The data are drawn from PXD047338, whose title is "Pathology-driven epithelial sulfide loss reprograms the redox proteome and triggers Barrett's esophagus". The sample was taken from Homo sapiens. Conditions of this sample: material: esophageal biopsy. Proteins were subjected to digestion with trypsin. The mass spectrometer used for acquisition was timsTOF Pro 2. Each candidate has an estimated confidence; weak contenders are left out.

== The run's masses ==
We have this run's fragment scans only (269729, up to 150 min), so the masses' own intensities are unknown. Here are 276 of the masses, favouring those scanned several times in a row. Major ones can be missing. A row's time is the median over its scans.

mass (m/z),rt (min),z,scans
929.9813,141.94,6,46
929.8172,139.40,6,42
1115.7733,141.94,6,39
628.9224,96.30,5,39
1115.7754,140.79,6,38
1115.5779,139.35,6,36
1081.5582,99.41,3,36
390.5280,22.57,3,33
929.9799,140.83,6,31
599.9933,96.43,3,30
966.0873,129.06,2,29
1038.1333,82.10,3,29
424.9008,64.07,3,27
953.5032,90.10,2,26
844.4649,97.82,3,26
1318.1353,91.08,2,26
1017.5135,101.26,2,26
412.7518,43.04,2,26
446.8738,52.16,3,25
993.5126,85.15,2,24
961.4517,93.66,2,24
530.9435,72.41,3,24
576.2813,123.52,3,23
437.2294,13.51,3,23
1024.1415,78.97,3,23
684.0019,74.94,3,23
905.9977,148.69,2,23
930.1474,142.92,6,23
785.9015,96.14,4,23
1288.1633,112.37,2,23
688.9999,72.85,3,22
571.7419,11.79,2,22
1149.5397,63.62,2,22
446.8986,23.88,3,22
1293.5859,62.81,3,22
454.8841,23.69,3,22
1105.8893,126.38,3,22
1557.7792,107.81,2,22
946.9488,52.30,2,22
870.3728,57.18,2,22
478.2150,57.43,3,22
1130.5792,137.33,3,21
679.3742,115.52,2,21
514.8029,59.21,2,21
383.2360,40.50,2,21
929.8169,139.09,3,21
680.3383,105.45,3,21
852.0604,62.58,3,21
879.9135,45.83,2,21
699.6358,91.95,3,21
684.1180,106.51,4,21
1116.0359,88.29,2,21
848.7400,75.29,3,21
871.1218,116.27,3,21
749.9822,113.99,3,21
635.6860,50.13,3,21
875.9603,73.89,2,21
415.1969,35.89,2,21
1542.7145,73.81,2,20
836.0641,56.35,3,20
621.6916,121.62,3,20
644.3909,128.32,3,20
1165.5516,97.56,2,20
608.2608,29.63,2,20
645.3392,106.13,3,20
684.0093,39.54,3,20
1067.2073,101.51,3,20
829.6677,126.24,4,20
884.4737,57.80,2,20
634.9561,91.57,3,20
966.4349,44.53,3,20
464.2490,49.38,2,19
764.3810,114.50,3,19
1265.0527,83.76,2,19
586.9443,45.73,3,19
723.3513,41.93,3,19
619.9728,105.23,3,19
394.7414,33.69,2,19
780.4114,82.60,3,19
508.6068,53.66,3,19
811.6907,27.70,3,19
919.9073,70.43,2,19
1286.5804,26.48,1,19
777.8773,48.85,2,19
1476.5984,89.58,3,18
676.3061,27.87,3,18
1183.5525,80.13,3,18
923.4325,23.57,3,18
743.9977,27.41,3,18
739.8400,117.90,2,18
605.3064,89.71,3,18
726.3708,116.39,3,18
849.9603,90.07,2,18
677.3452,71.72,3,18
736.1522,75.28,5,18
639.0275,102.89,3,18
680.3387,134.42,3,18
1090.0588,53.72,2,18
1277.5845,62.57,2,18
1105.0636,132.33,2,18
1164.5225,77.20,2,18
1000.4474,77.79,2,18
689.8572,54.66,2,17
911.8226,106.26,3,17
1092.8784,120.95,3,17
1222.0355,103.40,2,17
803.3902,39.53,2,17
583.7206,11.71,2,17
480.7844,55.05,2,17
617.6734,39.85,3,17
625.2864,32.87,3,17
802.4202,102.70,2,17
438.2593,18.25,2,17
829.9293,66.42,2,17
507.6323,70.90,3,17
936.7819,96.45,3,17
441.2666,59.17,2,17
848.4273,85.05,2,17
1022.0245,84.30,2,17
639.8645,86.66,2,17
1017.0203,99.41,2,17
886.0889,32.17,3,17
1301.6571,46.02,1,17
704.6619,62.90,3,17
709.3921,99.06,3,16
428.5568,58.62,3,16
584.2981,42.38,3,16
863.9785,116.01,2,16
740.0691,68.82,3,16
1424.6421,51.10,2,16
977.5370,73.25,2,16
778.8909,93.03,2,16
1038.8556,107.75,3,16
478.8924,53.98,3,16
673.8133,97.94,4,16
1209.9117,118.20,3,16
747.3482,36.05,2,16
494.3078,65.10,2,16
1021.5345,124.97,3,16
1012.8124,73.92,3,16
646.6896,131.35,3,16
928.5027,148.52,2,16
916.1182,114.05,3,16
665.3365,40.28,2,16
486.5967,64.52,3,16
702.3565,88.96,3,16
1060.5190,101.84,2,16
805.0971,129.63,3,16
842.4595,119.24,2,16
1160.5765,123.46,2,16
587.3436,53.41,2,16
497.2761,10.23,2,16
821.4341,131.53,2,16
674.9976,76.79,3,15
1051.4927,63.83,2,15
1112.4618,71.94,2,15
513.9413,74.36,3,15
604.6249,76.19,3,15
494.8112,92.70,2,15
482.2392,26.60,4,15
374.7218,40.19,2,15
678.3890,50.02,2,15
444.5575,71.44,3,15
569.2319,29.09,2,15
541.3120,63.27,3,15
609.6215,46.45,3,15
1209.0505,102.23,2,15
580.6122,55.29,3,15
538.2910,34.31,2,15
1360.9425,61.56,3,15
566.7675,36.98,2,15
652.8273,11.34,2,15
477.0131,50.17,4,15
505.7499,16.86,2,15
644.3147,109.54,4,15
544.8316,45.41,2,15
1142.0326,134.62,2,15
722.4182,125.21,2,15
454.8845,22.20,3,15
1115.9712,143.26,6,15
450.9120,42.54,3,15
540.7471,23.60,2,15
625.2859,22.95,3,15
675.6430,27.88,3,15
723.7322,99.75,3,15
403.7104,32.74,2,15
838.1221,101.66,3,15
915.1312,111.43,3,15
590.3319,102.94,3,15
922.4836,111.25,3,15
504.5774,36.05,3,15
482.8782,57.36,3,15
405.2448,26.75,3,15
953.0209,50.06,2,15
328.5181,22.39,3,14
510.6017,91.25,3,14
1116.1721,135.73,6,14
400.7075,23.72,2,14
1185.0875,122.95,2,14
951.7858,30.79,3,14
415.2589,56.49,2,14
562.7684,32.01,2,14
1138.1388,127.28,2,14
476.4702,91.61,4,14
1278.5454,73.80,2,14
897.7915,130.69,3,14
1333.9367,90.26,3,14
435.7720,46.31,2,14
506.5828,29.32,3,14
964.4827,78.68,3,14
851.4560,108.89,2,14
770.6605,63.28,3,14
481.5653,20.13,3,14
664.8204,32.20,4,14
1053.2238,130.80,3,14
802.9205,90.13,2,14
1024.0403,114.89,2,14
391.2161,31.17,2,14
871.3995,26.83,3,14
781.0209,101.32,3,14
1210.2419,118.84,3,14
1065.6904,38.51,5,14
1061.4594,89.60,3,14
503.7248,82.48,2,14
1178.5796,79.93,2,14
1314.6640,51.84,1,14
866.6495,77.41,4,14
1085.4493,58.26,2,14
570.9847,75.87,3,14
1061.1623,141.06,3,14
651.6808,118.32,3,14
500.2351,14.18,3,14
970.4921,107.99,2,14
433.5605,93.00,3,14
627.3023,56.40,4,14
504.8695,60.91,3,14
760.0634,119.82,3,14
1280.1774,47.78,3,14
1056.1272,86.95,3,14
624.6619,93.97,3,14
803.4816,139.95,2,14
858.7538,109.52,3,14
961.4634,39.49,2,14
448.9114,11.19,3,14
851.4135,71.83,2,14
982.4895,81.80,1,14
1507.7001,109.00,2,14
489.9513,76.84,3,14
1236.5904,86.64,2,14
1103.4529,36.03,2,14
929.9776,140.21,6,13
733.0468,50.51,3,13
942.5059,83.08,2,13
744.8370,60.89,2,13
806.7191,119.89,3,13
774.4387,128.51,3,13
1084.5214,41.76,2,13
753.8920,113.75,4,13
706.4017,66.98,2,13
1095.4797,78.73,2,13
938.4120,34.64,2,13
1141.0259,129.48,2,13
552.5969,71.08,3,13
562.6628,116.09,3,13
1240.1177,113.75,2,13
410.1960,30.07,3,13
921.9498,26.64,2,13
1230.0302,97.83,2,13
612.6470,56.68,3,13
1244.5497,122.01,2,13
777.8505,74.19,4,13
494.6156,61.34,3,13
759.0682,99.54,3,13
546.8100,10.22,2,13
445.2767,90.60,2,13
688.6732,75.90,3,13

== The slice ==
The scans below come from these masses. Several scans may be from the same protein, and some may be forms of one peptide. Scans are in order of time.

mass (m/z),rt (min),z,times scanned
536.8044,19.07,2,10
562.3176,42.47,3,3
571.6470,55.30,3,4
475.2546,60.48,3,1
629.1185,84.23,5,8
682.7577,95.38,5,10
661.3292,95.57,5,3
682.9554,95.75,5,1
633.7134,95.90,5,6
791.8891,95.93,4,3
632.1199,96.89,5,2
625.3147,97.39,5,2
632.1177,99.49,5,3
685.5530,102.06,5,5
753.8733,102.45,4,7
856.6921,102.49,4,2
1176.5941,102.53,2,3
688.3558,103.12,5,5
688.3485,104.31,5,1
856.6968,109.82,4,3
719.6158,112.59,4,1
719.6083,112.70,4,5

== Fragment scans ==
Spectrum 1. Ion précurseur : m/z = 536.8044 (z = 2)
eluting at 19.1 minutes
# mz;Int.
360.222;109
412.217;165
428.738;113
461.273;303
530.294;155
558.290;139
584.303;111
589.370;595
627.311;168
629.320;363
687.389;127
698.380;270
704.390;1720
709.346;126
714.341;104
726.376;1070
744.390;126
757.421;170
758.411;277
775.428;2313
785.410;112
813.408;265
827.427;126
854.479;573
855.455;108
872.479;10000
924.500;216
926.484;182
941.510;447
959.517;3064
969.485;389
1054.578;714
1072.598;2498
Fragment assignments: y8 872.479, y9 959.517, precursor 1072.598, y7 775.428, y6 704.390, y5 589.370, y8-H2O 854.479, y9-H2O 941.510, y4 461.273, y7-NH3 758.411, b9 926.484, y7-H2O 757.421, int PADKTN 627.311, int PADK 412.217, b8 827.427, y3 360.222, y8-NH3 855.455
Putative peptide: LSPADKTNVK, 99%

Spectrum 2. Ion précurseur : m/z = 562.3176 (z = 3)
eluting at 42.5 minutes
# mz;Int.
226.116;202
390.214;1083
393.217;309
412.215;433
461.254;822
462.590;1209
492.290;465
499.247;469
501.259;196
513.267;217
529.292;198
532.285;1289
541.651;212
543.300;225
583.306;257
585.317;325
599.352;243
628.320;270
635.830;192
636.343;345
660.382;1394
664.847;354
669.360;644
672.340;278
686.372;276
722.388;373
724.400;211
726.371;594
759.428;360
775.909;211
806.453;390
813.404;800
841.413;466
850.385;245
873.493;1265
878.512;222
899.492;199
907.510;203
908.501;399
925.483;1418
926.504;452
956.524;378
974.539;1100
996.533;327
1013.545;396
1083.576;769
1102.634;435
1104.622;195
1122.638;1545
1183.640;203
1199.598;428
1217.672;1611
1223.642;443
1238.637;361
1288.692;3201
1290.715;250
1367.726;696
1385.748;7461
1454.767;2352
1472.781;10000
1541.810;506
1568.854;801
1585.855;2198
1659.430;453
Fragment assignments: y14 1472.781, y13 1385.748, y12 1288.692, y14-H2O 1454.767, y15 1585.855, y11 1217.672, y6 660.382, y5 532.285, y8 873.493, y13+++ 462.590, y9 974.539, y3 390.214, y4 461.254, y15-NH3 1568.854, y13-H2O 1367.726, b9 926.504, y10 1102.634, int PADK 412.215, y9-H2O 956.524, y12-NH3++ 636.343, b6 583.306, y10-NH3++ 543.300, int PADKT 513.267, y15+++ 529.292
Putative peptide: VLSPADKTNVKAAWGK, 99%

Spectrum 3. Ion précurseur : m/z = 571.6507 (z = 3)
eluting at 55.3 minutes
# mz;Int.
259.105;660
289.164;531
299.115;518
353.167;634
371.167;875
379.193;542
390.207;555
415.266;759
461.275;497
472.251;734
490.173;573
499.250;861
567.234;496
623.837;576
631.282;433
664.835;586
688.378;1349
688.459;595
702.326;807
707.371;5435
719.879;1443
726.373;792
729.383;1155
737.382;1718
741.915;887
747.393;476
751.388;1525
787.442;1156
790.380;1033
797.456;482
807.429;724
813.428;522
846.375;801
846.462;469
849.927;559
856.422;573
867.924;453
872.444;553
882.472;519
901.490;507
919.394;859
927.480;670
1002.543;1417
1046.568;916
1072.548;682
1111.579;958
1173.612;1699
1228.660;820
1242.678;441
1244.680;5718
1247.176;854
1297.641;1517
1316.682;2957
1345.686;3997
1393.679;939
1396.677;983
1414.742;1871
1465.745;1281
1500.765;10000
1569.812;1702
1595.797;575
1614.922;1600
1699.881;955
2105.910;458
Relative to scan 2, the neutral mass is about 28.00 Da heavier. Recurring here: scan 2's y3. Shifted by that mass: that scan's y6 to 688.378, y8 to 901.490, y9 to 1002.543, y12 to 1316.682, y14 to 1500.765.
Fragment assignments: y14 1500.765, y13++ 707.371, y12 1316.682, y9 1002.543, y6 688.378, y7 787.442, y15++ 807.429, y3 390.207, y8 901.490
Putative peptide: VLSPADKTNVK(fo)AAWGK, 85%

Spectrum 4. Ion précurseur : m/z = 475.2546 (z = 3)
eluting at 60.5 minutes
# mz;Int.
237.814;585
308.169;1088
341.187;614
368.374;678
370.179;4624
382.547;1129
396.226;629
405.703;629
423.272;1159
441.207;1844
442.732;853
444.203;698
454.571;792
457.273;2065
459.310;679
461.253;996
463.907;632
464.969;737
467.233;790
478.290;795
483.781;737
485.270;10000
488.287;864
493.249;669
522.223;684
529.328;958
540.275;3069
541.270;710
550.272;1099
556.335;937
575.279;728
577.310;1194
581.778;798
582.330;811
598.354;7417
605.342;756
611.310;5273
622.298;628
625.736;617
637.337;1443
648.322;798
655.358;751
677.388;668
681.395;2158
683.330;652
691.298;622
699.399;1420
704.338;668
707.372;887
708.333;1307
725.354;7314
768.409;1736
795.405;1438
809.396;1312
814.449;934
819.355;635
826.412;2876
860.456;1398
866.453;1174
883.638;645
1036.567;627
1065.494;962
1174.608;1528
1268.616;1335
Fragment assignments: b5 485.270, b6 598.354, y7 725.354, y6 611.310, y5 540.275, b7-H2O 681.395, a5 457.273, y4 441.207, b12-NH3 1174.608, b7 699.399, y7-NH3 708.333, int VAH 308.169, y13++ 648.322, b4-H2O 396.226, b11-H2O 1036.567
Putative peptide: KVADALTNAVAHVD, 99%

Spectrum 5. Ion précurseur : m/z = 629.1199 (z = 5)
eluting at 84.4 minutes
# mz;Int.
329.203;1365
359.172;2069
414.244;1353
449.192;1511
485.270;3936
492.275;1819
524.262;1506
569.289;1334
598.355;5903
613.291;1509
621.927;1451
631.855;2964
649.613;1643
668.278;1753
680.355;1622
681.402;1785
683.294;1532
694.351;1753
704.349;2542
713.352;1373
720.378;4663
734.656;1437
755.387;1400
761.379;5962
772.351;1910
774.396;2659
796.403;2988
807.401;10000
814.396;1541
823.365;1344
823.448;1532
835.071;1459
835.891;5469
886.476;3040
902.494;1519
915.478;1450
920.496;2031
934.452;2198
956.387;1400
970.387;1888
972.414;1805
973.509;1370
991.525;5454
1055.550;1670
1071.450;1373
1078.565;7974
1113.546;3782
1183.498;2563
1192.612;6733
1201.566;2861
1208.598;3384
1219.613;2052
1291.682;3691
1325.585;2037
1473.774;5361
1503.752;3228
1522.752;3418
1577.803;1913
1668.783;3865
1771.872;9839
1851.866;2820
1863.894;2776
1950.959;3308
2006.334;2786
Fragment assignments: y7 807.401, y10 1078.565, b12 1192.612, b15++ 761.379, b6 598.355, y9 991.525, y14 1473.774, y6 720.378, b5 485.270, b16 1668.783, b13 1291.682, b19 1950.959, b15-H2O 1503.752, y12++ 631.855, y8 920.496, y4 492.275, b7-H2O 681.402, y13-NH3++ 680.355, y8-H2O 902.494, y9-H2O 973.509
Putative peptide: KVADALTN(deam)AVAHVDDM(ox)PNALSALSDLHAHK, 75%

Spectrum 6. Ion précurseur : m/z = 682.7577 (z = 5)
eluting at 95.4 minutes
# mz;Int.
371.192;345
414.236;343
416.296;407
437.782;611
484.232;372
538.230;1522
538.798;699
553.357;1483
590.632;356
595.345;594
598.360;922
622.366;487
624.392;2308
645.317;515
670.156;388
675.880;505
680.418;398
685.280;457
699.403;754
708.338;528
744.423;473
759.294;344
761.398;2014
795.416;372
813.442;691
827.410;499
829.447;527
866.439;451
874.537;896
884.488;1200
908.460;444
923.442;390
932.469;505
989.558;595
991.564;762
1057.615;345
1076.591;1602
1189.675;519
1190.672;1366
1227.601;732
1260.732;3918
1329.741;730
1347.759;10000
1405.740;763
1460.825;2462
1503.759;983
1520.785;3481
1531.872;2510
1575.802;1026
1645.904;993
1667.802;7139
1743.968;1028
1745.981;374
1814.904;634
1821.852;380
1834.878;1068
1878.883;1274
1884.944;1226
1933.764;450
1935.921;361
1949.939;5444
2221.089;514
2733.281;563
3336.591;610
Fragment assignments: y12 1347.759, b16 1667.802, b19 1949.939, y11 1260.732, b15 1520.785, y14 1531.872, y13 1460.825, y5 624.392, y9 1076.591, y4 553.357, b18 1878.883, b9 884.488, y15 1645.904, b15-NH3 1503.759, b6 598.360, y7 874.537, b14 1405.740, b7 699.403, y12-H2O 1329.741, y9++ 538.798, b8 813.442, b18-CH4SO 1814.904, y8 989.558, y10++ 595.345, y10 1189.675, b22 2221.089, y6-NH3 744.423, y24+++ 866.439, y3 416.296, int ADAL 371.192, b4 414.236
Putative peptide: KVADALTNAVAHVDDM(ox)PNALSALSDLHAHKLR, 99%

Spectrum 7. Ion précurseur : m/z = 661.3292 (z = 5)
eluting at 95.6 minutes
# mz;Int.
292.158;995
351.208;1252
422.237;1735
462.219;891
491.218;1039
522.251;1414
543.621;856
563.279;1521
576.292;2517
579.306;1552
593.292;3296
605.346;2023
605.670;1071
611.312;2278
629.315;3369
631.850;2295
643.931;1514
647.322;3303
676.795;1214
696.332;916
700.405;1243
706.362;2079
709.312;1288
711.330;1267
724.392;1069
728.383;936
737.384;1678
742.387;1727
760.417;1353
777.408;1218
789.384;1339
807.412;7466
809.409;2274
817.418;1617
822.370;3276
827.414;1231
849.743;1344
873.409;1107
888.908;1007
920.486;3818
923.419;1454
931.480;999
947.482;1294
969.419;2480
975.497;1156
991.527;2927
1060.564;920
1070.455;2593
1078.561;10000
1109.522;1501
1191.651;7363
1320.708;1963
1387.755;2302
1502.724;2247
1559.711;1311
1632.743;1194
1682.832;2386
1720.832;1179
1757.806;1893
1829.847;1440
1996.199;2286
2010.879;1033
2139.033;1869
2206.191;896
Fragment assignments: y10 1078.561, y7 807.412, y11 1191.651, y8 920.486, b5-H2O 629.315, b5 647.322, y9 991.527, b4 576.292, b15 1682.832, y12++ 631.850, y5 605.346, b6-H2O 742.387, y14++ 737.384, b16 1829.847, b6 760.417, b8 975.497, y14-H2O++ 728.383, y10-H2O 1060.564, y19+++ 696.332
Putative peptide: K(hex)VADALTNAVAHVDDM(ox)PNALSALSDLHAHK, 35%

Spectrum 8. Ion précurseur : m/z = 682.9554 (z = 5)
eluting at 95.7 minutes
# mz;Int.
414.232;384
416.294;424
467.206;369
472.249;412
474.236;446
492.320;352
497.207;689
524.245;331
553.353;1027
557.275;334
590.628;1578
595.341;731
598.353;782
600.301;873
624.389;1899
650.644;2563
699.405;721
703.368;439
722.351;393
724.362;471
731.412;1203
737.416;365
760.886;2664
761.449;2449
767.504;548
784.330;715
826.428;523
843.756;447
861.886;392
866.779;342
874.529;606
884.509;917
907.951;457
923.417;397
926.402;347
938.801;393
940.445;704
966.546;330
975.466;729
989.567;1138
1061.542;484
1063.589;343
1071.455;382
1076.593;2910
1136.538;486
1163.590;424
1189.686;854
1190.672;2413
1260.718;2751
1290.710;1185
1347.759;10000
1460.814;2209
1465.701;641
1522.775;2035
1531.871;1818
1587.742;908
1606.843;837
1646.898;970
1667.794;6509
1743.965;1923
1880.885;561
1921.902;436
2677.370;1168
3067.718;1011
Compared with scan 6, the neutral mass is about 0.99 Da heavier. Recurring here: scan 6's y8, y9, y10, y10++, y11, y12, y13 and y14. Shifted by that mass, divided by the ion's charge: scan 6's y15 to 1646.898, y24+++ to 866.779.
Fragment assignments: y12 1347.759, b16 1667.794, y9 1076.593, y11 1260.718, b15++ 760.886, y6 761.449, y13 1460.814, y16 1743.965, y5 624.389, y14 1531.871, b13 1290.710, y8 989.567, y4 553.353, y15 1646.898, y10 1189.686, b6 598.353, y10++ 595.341, b7 699.405, b18++ 940.445, y7 874.529, b14++ 703.368, y3 416.294, b4 414.232, y24+++ 866.779
Putative peptide: KVADALTNAVAHVDDM(ox)PN(deam)ALSALSDLHAHKLR, 80%; KVADALTNAVAHVDDM(ox)PNALSALSDLHAHKLR selected as M+1, 10%
The 1 Da shift has two readings: isotope or deamidation.

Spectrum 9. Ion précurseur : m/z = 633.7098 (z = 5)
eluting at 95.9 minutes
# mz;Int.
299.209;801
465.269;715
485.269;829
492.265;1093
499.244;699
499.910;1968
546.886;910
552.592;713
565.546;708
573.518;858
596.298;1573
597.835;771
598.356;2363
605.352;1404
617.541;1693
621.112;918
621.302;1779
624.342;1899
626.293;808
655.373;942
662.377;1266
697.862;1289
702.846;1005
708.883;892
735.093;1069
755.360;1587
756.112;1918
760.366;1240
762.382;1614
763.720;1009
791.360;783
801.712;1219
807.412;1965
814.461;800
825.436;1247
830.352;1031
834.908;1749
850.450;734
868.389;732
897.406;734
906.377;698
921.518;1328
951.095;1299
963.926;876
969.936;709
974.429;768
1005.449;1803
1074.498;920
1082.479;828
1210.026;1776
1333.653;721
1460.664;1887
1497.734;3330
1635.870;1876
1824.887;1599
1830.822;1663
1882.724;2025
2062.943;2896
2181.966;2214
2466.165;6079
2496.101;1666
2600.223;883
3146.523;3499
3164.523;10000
Fragment assignments: precursor 3164.523, y23 2466.165, y14 1497.734, b6 598.356, y20 2181.966, y14+++ 499.910, y28-NH3++ 1460.664, y5 605.352, y4 492.265, b5 485.269, y20-H2O++ 1082.479, b3 299.209, y9-H2O++ 499.244
Putative peptide: KVADALTNAVAHVDDM(ox)PNALSALSDLHAHK + an aluminium ion in place of three protons (+23.958 Da) (site open), 35%

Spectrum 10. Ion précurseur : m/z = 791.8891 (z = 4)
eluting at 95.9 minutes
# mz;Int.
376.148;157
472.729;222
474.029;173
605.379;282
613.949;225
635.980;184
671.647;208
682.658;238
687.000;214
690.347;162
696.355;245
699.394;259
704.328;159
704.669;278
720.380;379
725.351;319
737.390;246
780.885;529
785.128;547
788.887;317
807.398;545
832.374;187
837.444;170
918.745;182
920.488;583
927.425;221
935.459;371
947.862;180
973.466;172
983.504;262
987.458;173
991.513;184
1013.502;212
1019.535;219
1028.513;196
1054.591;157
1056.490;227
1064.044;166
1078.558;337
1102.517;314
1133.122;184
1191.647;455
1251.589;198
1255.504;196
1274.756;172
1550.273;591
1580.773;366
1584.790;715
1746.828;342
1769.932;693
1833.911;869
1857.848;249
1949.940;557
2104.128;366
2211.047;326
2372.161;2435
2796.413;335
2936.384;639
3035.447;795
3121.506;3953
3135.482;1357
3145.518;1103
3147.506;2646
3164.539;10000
Fragment assignments: precursor 3164.539, y8 920.488, y7 807.398, b12 1191.647, y6 720.380, y10 1078.558, b21+++ 725.351, y19+++ 13C 704.669, b7 699.394, y14++ 737.390, y9 991.513, b19++ 987.458, y19+++ 704.328, b11 1054.591
Putative peptide: KVADALTNAVAHVDDM(ox)PNALSALSDLHAHK + an aluminium ion in place of three protons (+23.958 Da) (site open), 40%

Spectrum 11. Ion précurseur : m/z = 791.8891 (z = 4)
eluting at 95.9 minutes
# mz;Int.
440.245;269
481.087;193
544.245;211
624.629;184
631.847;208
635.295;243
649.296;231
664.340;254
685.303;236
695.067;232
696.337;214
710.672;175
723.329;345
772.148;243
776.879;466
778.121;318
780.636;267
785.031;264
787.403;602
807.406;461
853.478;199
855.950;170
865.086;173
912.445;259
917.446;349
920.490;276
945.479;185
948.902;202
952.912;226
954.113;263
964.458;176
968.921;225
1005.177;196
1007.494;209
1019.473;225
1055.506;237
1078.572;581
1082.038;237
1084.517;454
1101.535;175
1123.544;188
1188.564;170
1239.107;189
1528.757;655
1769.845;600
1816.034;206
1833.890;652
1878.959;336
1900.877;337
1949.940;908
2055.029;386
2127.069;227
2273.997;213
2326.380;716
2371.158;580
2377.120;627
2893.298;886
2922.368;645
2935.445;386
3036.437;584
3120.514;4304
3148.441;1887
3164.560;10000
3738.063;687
Fragment assignments: y18 1949.940, y29 3036.437, y10 1078.572, y7 807.406, y8 920.490, b20+++ 696.337, b10 1007.494, y12++ 631.847
Putative peptide: KVADALTNAVAHVDDM(ox)PNALSALSDLHAHK plus an aluminium ion in place of three protons (+23.958 Da), site not determined, 35%

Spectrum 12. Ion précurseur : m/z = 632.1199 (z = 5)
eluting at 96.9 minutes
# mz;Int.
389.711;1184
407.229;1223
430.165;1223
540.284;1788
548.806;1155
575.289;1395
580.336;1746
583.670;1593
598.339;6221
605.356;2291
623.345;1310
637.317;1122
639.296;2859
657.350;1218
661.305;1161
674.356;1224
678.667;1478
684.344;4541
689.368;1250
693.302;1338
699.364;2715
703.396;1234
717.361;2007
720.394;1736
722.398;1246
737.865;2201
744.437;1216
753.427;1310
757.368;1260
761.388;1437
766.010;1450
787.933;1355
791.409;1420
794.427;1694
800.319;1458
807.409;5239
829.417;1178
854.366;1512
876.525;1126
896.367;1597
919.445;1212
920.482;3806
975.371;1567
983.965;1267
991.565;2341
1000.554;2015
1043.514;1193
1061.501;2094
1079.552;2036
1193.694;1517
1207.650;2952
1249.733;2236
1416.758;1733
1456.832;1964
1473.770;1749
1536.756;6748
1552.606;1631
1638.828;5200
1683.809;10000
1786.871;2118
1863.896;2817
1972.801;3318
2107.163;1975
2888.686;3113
Fragment assignments: b16 1683.809, b15 1536.756, y7 807.409, y8 920.482, b12 1207.650, y5 605.356, y17-CH4SO 1786.871, y14 1473.770, b6-H2O 580.336, y12-NH3++ 623.345, b8++ 407.229
Putative peptide: KVADALTNAVAH(ox)VDDM(ox)PNALSALSDLHAHK, 35%

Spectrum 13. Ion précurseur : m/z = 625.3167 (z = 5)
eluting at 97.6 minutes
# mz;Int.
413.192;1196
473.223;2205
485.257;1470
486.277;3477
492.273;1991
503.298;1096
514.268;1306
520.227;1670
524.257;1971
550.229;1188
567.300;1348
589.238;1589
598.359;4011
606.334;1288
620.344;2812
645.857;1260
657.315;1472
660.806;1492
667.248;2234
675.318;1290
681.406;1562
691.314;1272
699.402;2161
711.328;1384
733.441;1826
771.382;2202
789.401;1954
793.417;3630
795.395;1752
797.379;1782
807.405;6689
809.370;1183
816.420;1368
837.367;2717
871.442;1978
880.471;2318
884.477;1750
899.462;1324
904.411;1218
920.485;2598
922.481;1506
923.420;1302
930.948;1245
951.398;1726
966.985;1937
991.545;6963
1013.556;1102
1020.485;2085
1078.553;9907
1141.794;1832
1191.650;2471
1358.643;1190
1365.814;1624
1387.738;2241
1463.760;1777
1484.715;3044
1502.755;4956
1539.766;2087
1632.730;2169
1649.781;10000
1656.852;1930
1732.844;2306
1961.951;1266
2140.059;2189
Compared with scan 6, this peptide measures about 287.20 Da lighter. Recurring here: scan 6's b6, b7 and b9.
Fragment assignments: b16 1649.781, y10 1078.553, y9 991.545, y7 807.405, b15 1502.755, b6 598.359, y8 920.485, b12 1191.650, b14 1387.738, y20 2140.059, b7 699.402, y4 492.273, y7-H2O 789.401, b9 884.477, b7-H2O 681.406, b13++ 645.857, b18++ 930.948
Putative peptide: KVADALTNAVAHVD(-h2o)DM(ox)PNALSALSDLHAHK, 55%; KVADALTNAVAHVDD(-h2o)M(ox)PNALSALSDLHAHK, 30%
The site of the modification is ambiguous.

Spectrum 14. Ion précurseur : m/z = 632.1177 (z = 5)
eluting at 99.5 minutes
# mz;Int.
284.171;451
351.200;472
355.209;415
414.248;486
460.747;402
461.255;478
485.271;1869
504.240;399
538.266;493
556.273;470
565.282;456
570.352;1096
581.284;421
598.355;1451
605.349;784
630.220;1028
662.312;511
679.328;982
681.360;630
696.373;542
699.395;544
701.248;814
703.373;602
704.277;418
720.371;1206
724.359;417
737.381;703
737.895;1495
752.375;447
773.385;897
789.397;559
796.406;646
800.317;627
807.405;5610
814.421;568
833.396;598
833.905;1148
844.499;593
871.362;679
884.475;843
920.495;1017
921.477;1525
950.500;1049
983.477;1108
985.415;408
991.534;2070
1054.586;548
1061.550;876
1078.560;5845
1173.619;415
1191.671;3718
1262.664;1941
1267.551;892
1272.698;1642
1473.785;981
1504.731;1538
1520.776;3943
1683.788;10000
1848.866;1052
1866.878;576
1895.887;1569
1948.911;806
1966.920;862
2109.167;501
Against scan 4, this peptide measures about 1732.81 Da heavier. The peaks in common include that scan's b5, b6 and b7.
Fragment assignments: b16 1683.788, y10 1078.560, y7 807.405, b15 1520.776, b12 1191.671, y9 991.534, y12 1262.664, b5 485.271, b13-H2O 1272.698, b6 598.355, y6 720.371, b16-NH3++ 833.905, b19++ 983.477, y17-H2O 1848.866, y8 920.495, y14 1473.785, y10-NH3 1061.550, b9 884.475, b19-NH3 1948.911, y5 605.349, y14++ 737.381, b8-NH3 796.406, b14++ 703.373, b16-H2O++ 833.396, y17 1866.878, y7-H2O 789.397, b11 1054.586, b7 699.395, y2 284.171, b15-NH3++ 752.375, y3 355.209, b12-H2O 1173.619, y8++ 460.747
Putative peptide: KVADALTNAVAHVDDM(diox)PNALSALSDLHAHK, 90%

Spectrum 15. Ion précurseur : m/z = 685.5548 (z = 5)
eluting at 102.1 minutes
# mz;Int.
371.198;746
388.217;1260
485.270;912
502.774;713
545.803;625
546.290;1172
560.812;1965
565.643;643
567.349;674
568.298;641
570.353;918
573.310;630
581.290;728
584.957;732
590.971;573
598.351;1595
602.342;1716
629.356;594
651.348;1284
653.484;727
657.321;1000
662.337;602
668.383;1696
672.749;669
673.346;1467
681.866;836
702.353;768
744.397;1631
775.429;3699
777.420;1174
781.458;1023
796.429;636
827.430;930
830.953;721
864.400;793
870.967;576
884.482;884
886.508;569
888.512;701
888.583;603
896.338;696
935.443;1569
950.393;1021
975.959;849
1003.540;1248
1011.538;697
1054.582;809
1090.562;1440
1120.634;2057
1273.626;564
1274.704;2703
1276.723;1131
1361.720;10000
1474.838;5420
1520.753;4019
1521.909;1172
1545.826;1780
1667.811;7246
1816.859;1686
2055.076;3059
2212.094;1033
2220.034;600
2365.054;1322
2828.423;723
Fragment assignments: nothing assigned
Putative peptide: no confident match

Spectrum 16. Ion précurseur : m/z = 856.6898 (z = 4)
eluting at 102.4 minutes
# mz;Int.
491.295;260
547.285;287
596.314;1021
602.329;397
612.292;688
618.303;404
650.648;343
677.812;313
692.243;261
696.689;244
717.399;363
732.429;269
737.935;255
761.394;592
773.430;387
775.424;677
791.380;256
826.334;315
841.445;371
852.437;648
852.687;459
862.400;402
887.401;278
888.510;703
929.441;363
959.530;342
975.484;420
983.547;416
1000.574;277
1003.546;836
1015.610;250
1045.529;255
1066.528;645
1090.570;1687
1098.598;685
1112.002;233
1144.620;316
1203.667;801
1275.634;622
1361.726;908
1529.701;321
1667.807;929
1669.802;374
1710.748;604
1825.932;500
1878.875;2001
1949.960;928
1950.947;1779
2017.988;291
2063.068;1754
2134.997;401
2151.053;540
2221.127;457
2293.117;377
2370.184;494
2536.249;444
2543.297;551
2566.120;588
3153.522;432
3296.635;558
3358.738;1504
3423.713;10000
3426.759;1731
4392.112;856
Fragment assignments: nothing assigned
Putative peptide: unassigned

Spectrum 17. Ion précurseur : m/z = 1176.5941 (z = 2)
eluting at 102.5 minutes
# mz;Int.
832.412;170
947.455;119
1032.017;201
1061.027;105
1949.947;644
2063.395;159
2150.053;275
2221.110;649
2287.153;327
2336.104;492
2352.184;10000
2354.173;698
Fragment assignments: precursor 2352.184, b22 2221.110, b19 1949.947, b21 2150.053, b20++ 1032.017, y8 832.412, y9 947.455
Putative peptide: KVADALTNAVAHVDDM(ox)PNALSAL, 75%; KVADALTNAVAHVDDMP(ox)NALSAL, 10%
The site of the modification is ambiguous.

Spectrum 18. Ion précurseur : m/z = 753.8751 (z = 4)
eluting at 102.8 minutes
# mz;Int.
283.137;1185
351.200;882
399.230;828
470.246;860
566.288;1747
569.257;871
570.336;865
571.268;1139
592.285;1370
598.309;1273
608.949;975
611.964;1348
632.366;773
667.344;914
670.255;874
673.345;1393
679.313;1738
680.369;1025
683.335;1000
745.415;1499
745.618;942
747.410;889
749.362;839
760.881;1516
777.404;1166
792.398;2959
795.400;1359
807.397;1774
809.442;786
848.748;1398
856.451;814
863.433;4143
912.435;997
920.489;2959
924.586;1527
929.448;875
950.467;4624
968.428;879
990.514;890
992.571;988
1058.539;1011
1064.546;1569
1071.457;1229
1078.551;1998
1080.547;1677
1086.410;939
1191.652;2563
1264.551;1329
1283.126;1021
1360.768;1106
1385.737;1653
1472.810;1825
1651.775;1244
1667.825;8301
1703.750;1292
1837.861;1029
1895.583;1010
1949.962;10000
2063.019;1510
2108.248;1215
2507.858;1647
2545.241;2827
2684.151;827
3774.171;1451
Relative to scan 6, this peptide measures about 397.28 Da lighter. Recurring here: scan 6's b16 and b19. Shifted by that mass: scan 6's y8 to 592.285 (y5 here), y9 to 679.313 (y6 here), y10 to 792.398 (y7 here), y11 to 863.433 (y8 here), y12 to 950.467 (y9 here).
Fragment assignments: b19 1949.962, b16 1667.825, y9 950.467, y8 863.433, y7 792.398, b12 1191.652, y6 679.313, b15++ 760.881, b20 2063.019, y13++ 673.345, y5 592.285, int PNA 283.137, b27+++ 929.448, precursor-H2O++++ 749.362
Putative peptide: KVADALTNAVAHVDDM(ox)PNALSALSDLHAH, 90%

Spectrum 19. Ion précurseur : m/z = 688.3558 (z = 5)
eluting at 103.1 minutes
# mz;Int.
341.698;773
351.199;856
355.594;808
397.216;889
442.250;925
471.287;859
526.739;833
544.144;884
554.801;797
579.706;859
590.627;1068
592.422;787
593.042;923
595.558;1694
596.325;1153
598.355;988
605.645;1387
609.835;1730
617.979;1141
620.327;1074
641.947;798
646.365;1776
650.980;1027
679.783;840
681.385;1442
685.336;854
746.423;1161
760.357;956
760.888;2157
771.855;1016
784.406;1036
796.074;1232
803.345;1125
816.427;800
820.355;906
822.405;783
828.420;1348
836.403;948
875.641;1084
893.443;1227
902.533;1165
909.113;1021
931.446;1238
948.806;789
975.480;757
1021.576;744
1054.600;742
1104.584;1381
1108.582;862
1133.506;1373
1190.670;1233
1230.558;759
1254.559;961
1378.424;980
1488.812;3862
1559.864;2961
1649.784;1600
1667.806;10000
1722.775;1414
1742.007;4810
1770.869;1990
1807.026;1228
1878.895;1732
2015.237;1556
Fragment assignments: b16 1667.806, y13 1488.812, y14 1559.864, b15++ 760.888, b18 1878.895, b16-H2O 1649.784, b7-H2O 681.385, y9 1104.584, b18-NH3++ 931.446, y7 902.533, b12++ 596.325, b6 598.355, b7-NH3++ 341.698, b19++ 975.480, b11 1054.600
Putative peptide: KVADALTNAVAHVDDM(ox)PNALSALSDLHAHK(fo)LR, 30%

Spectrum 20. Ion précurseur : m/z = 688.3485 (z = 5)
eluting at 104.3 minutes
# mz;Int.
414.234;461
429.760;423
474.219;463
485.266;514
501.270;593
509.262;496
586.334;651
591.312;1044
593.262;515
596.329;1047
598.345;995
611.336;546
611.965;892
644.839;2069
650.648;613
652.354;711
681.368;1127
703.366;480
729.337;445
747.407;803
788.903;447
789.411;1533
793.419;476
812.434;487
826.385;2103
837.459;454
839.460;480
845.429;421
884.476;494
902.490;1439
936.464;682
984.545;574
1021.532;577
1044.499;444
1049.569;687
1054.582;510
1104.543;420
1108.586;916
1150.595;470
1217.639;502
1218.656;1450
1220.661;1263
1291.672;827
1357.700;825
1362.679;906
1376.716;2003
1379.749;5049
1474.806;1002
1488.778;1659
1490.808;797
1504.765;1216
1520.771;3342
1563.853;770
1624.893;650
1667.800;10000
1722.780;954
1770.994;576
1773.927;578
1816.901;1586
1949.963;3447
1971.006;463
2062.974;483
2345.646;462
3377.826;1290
Fragment assignments: b16 1667.800, b19 1949.963, b15 1520.771, b12++ 596.329, b6 598.345, b19+++ 650.648, y16 1770.994, b5 485.266, b11 1054.582, b9 884.476, b14++ 703.366, b4 414.234, y15++ 837.459
Putative peptide: KVADALTNAVAHVDDM(ox)PNALSALSDLHAHK(fo)LR, 20%; KVADALTNAVAHVDDM(ox)PNALS(fo)ALSDLHAHKLR, 5%; KVADALTNAVAHVDDM(ox)PNALSALS(fo)DLHAHKLR, 5%
The site of the modification is ambiguous.

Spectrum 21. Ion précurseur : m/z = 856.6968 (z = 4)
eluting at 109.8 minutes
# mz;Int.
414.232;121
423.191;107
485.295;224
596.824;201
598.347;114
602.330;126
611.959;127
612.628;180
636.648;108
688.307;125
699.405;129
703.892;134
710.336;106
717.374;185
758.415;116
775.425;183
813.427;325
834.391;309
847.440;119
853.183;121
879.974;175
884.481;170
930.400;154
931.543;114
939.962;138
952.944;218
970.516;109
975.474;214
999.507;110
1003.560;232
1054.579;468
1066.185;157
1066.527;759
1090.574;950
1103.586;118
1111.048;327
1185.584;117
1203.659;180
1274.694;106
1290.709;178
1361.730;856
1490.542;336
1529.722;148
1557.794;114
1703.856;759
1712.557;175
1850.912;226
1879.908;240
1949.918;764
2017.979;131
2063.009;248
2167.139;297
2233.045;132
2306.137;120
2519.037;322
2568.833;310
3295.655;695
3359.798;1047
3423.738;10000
Fragment assignments: nothing assigned
Putative peptide: none found

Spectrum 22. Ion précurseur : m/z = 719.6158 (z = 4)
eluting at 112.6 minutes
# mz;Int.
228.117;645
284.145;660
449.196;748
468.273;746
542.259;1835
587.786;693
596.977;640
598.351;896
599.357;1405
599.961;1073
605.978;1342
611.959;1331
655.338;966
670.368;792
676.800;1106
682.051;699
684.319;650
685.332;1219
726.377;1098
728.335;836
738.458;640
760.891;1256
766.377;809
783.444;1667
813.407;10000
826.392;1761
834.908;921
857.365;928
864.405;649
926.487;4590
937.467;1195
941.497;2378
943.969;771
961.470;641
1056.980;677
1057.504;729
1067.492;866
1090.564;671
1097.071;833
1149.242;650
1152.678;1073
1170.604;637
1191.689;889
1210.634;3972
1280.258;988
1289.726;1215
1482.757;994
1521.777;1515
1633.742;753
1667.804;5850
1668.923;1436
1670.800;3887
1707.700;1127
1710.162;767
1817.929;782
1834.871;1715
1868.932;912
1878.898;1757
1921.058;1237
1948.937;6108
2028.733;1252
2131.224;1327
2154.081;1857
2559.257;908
Relative to scan 6, this peptide measures about 534.32 Da lighter. Shared peaks include scan 6's b6, b16 and b18. Moved by the same mass: that scan's y13 to 926.487 (y9 here).
Fragment assignments: y8 813.407, b16 1667.804, y9 926.487, y5 542.259, b18 1878.898, b15++ 760.891, y7 726.377, y6 655.338, y25-H2O 2559.257, b6 598.351, y4++ 228.117
Putative peptide: KVADALTNAVAHVDDM(ox)PNALSALSDLHA, 85%

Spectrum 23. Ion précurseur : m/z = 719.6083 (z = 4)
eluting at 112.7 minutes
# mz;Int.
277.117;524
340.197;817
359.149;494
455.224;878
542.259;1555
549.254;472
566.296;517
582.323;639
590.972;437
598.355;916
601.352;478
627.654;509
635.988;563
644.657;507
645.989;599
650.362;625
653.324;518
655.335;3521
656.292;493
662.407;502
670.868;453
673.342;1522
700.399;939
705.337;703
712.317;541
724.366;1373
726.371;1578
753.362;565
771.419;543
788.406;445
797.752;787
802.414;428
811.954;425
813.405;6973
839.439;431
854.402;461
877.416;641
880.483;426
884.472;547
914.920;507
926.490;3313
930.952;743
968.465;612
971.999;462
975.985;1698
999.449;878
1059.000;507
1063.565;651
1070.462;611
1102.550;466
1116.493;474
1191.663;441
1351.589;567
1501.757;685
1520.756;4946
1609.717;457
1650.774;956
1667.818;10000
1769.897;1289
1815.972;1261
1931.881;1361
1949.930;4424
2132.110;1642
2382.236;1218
Same precursor as scan 22 and at about the same time. Shared peaks include that scan's b6, b16, y5, y6, y7, y8 and y9.
Fragment assignments: b16 1667.818, y8 813.405, b15 1520.756, b19 1949.930, y6 655.335, y9 926.490, y7 726.371, y5 542.259, b16-NH3 1650.774, b6 598.355, y4 455.224, y3 340.197, b18-H2O++ 930.952, b9 884.472, b22-NH3++ 1102.550, b12 1191.663
Putative peptide: KVADALTNAVAHVDDM(ox)PNALSALSDLHA, 80%; KVADALTNAVAHVDDMP(ox)NALSALSDLHA, 5%
The site of the modification is ambiguous.

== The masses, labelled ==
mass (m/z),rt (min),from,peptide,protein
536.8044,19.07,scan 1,LSPADKTNVK,HBA1 (or a close relative)
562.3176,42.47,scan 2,VLSPADKTNVKAAWGK,HBA1 (or a close relative)
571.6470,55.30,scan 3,VLSPADKTNVK(fo)AAWGK,HBA1 (or a close relative)
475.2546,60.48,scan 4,KVADALTNAVAHVD,HBA1 (or a close relative)
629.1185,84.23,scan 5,KVADALTN(deam)AVAHVDDM(ox)PNALSALSDLHAHK (uncertain),"HBA1 (or a close relative), if the peptide is right"
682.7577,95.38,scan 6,KVADALTNAVAHVDDM(ox)PNALSALSDLHAHKLR,HBA1 (or a close relative)
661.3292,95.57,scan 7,K(hex)VADALTNAVAHVDDM(ox)PNALSALSDLHAHK (only a guess),"HBA1 (or a close relative), if the peptide is right"
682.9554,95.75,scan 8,KVADALTNAVAHVDDM(ox)PN(deam)ALSALSDLHAHKLR (uncertain),HBA1 (or a close relative)
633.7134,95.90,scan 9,KVADALTNAVAHVDDM(ox)PNALSALSDLHAHK + an aluminium ion in place of three protons (+23.958 Da) (site open) (only a guess),"HBA1 (or a close relative), if the peptide is right"
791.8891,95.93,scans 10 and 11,"KVADALTNAVAHVDDM(ox)PNALSALSDLHAHK and an aluminium ion in place of three protons (+23.958 Da), position not fixed by the fragments (only a guess)","HBA1 (or a close relative), if the peptide is right"
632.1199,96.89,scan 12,KVADALTNAVAH(ox)VDDM(ox)PNALSALSDLHAHK (only a guess),"HBA1 (or a close relative), if the peptide is right"
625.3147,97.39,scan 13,KVADALTNAVAHVD(-h2o)DM(ox)PNALSALSDLHAHK (site uncertain),HBA1 (or a close relative)
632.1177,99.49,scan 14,KVADALTNAVAHVDDM(diox)PNALSALSDLHAHK,HBA1 (or a close relative)
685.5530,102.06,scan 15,no label,-
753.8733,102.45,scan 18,KVADALTNAVAHVDDM(ox)PNALSALSDLHAH,HBA1 (or a close relative)
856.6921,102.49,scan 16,no label,-
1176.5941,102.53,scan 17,KVADALTNAVAHVDDM(ox)PNALSAL (site uncertain),HBA1 (or a close relative)
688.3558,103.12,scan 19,KVADALTNAVAHVDDM(ox)PNALSALSDLHAHK(fo)LR (only a guess),"HBA1 (or a close relative), if the peptide is right"
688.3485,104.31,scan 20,KVADALTNAVAHVDDM(ox)PNALSALSDLHAHK(fo)LR (only a guess),"HBA1 (or a close relative), if the peptide is right"
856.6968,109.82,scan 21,no label,-
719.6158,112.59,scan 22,KVADALTNAVAHVDDM(ox)PNALSALSDLHA,HBA1 (or a close relative)
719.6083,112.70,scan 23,KVADALTNAVAHVDDM(ox)PNALSALSDLHA (site uncertain),HBA1 (or a close relative)

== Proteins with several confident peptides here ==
- Scans 1, 2, 3, 4, 6, 8, 13, 14, 17, 18, 22 and 23: 8 peptides of Hemoglobin subunit alpha (HBA1, P69905). These scans cover residues 2-17 and 62-93 of its 142 residues. Scans 5, 7, 9, 10, 11, 12, 19 and 20 may belong here too.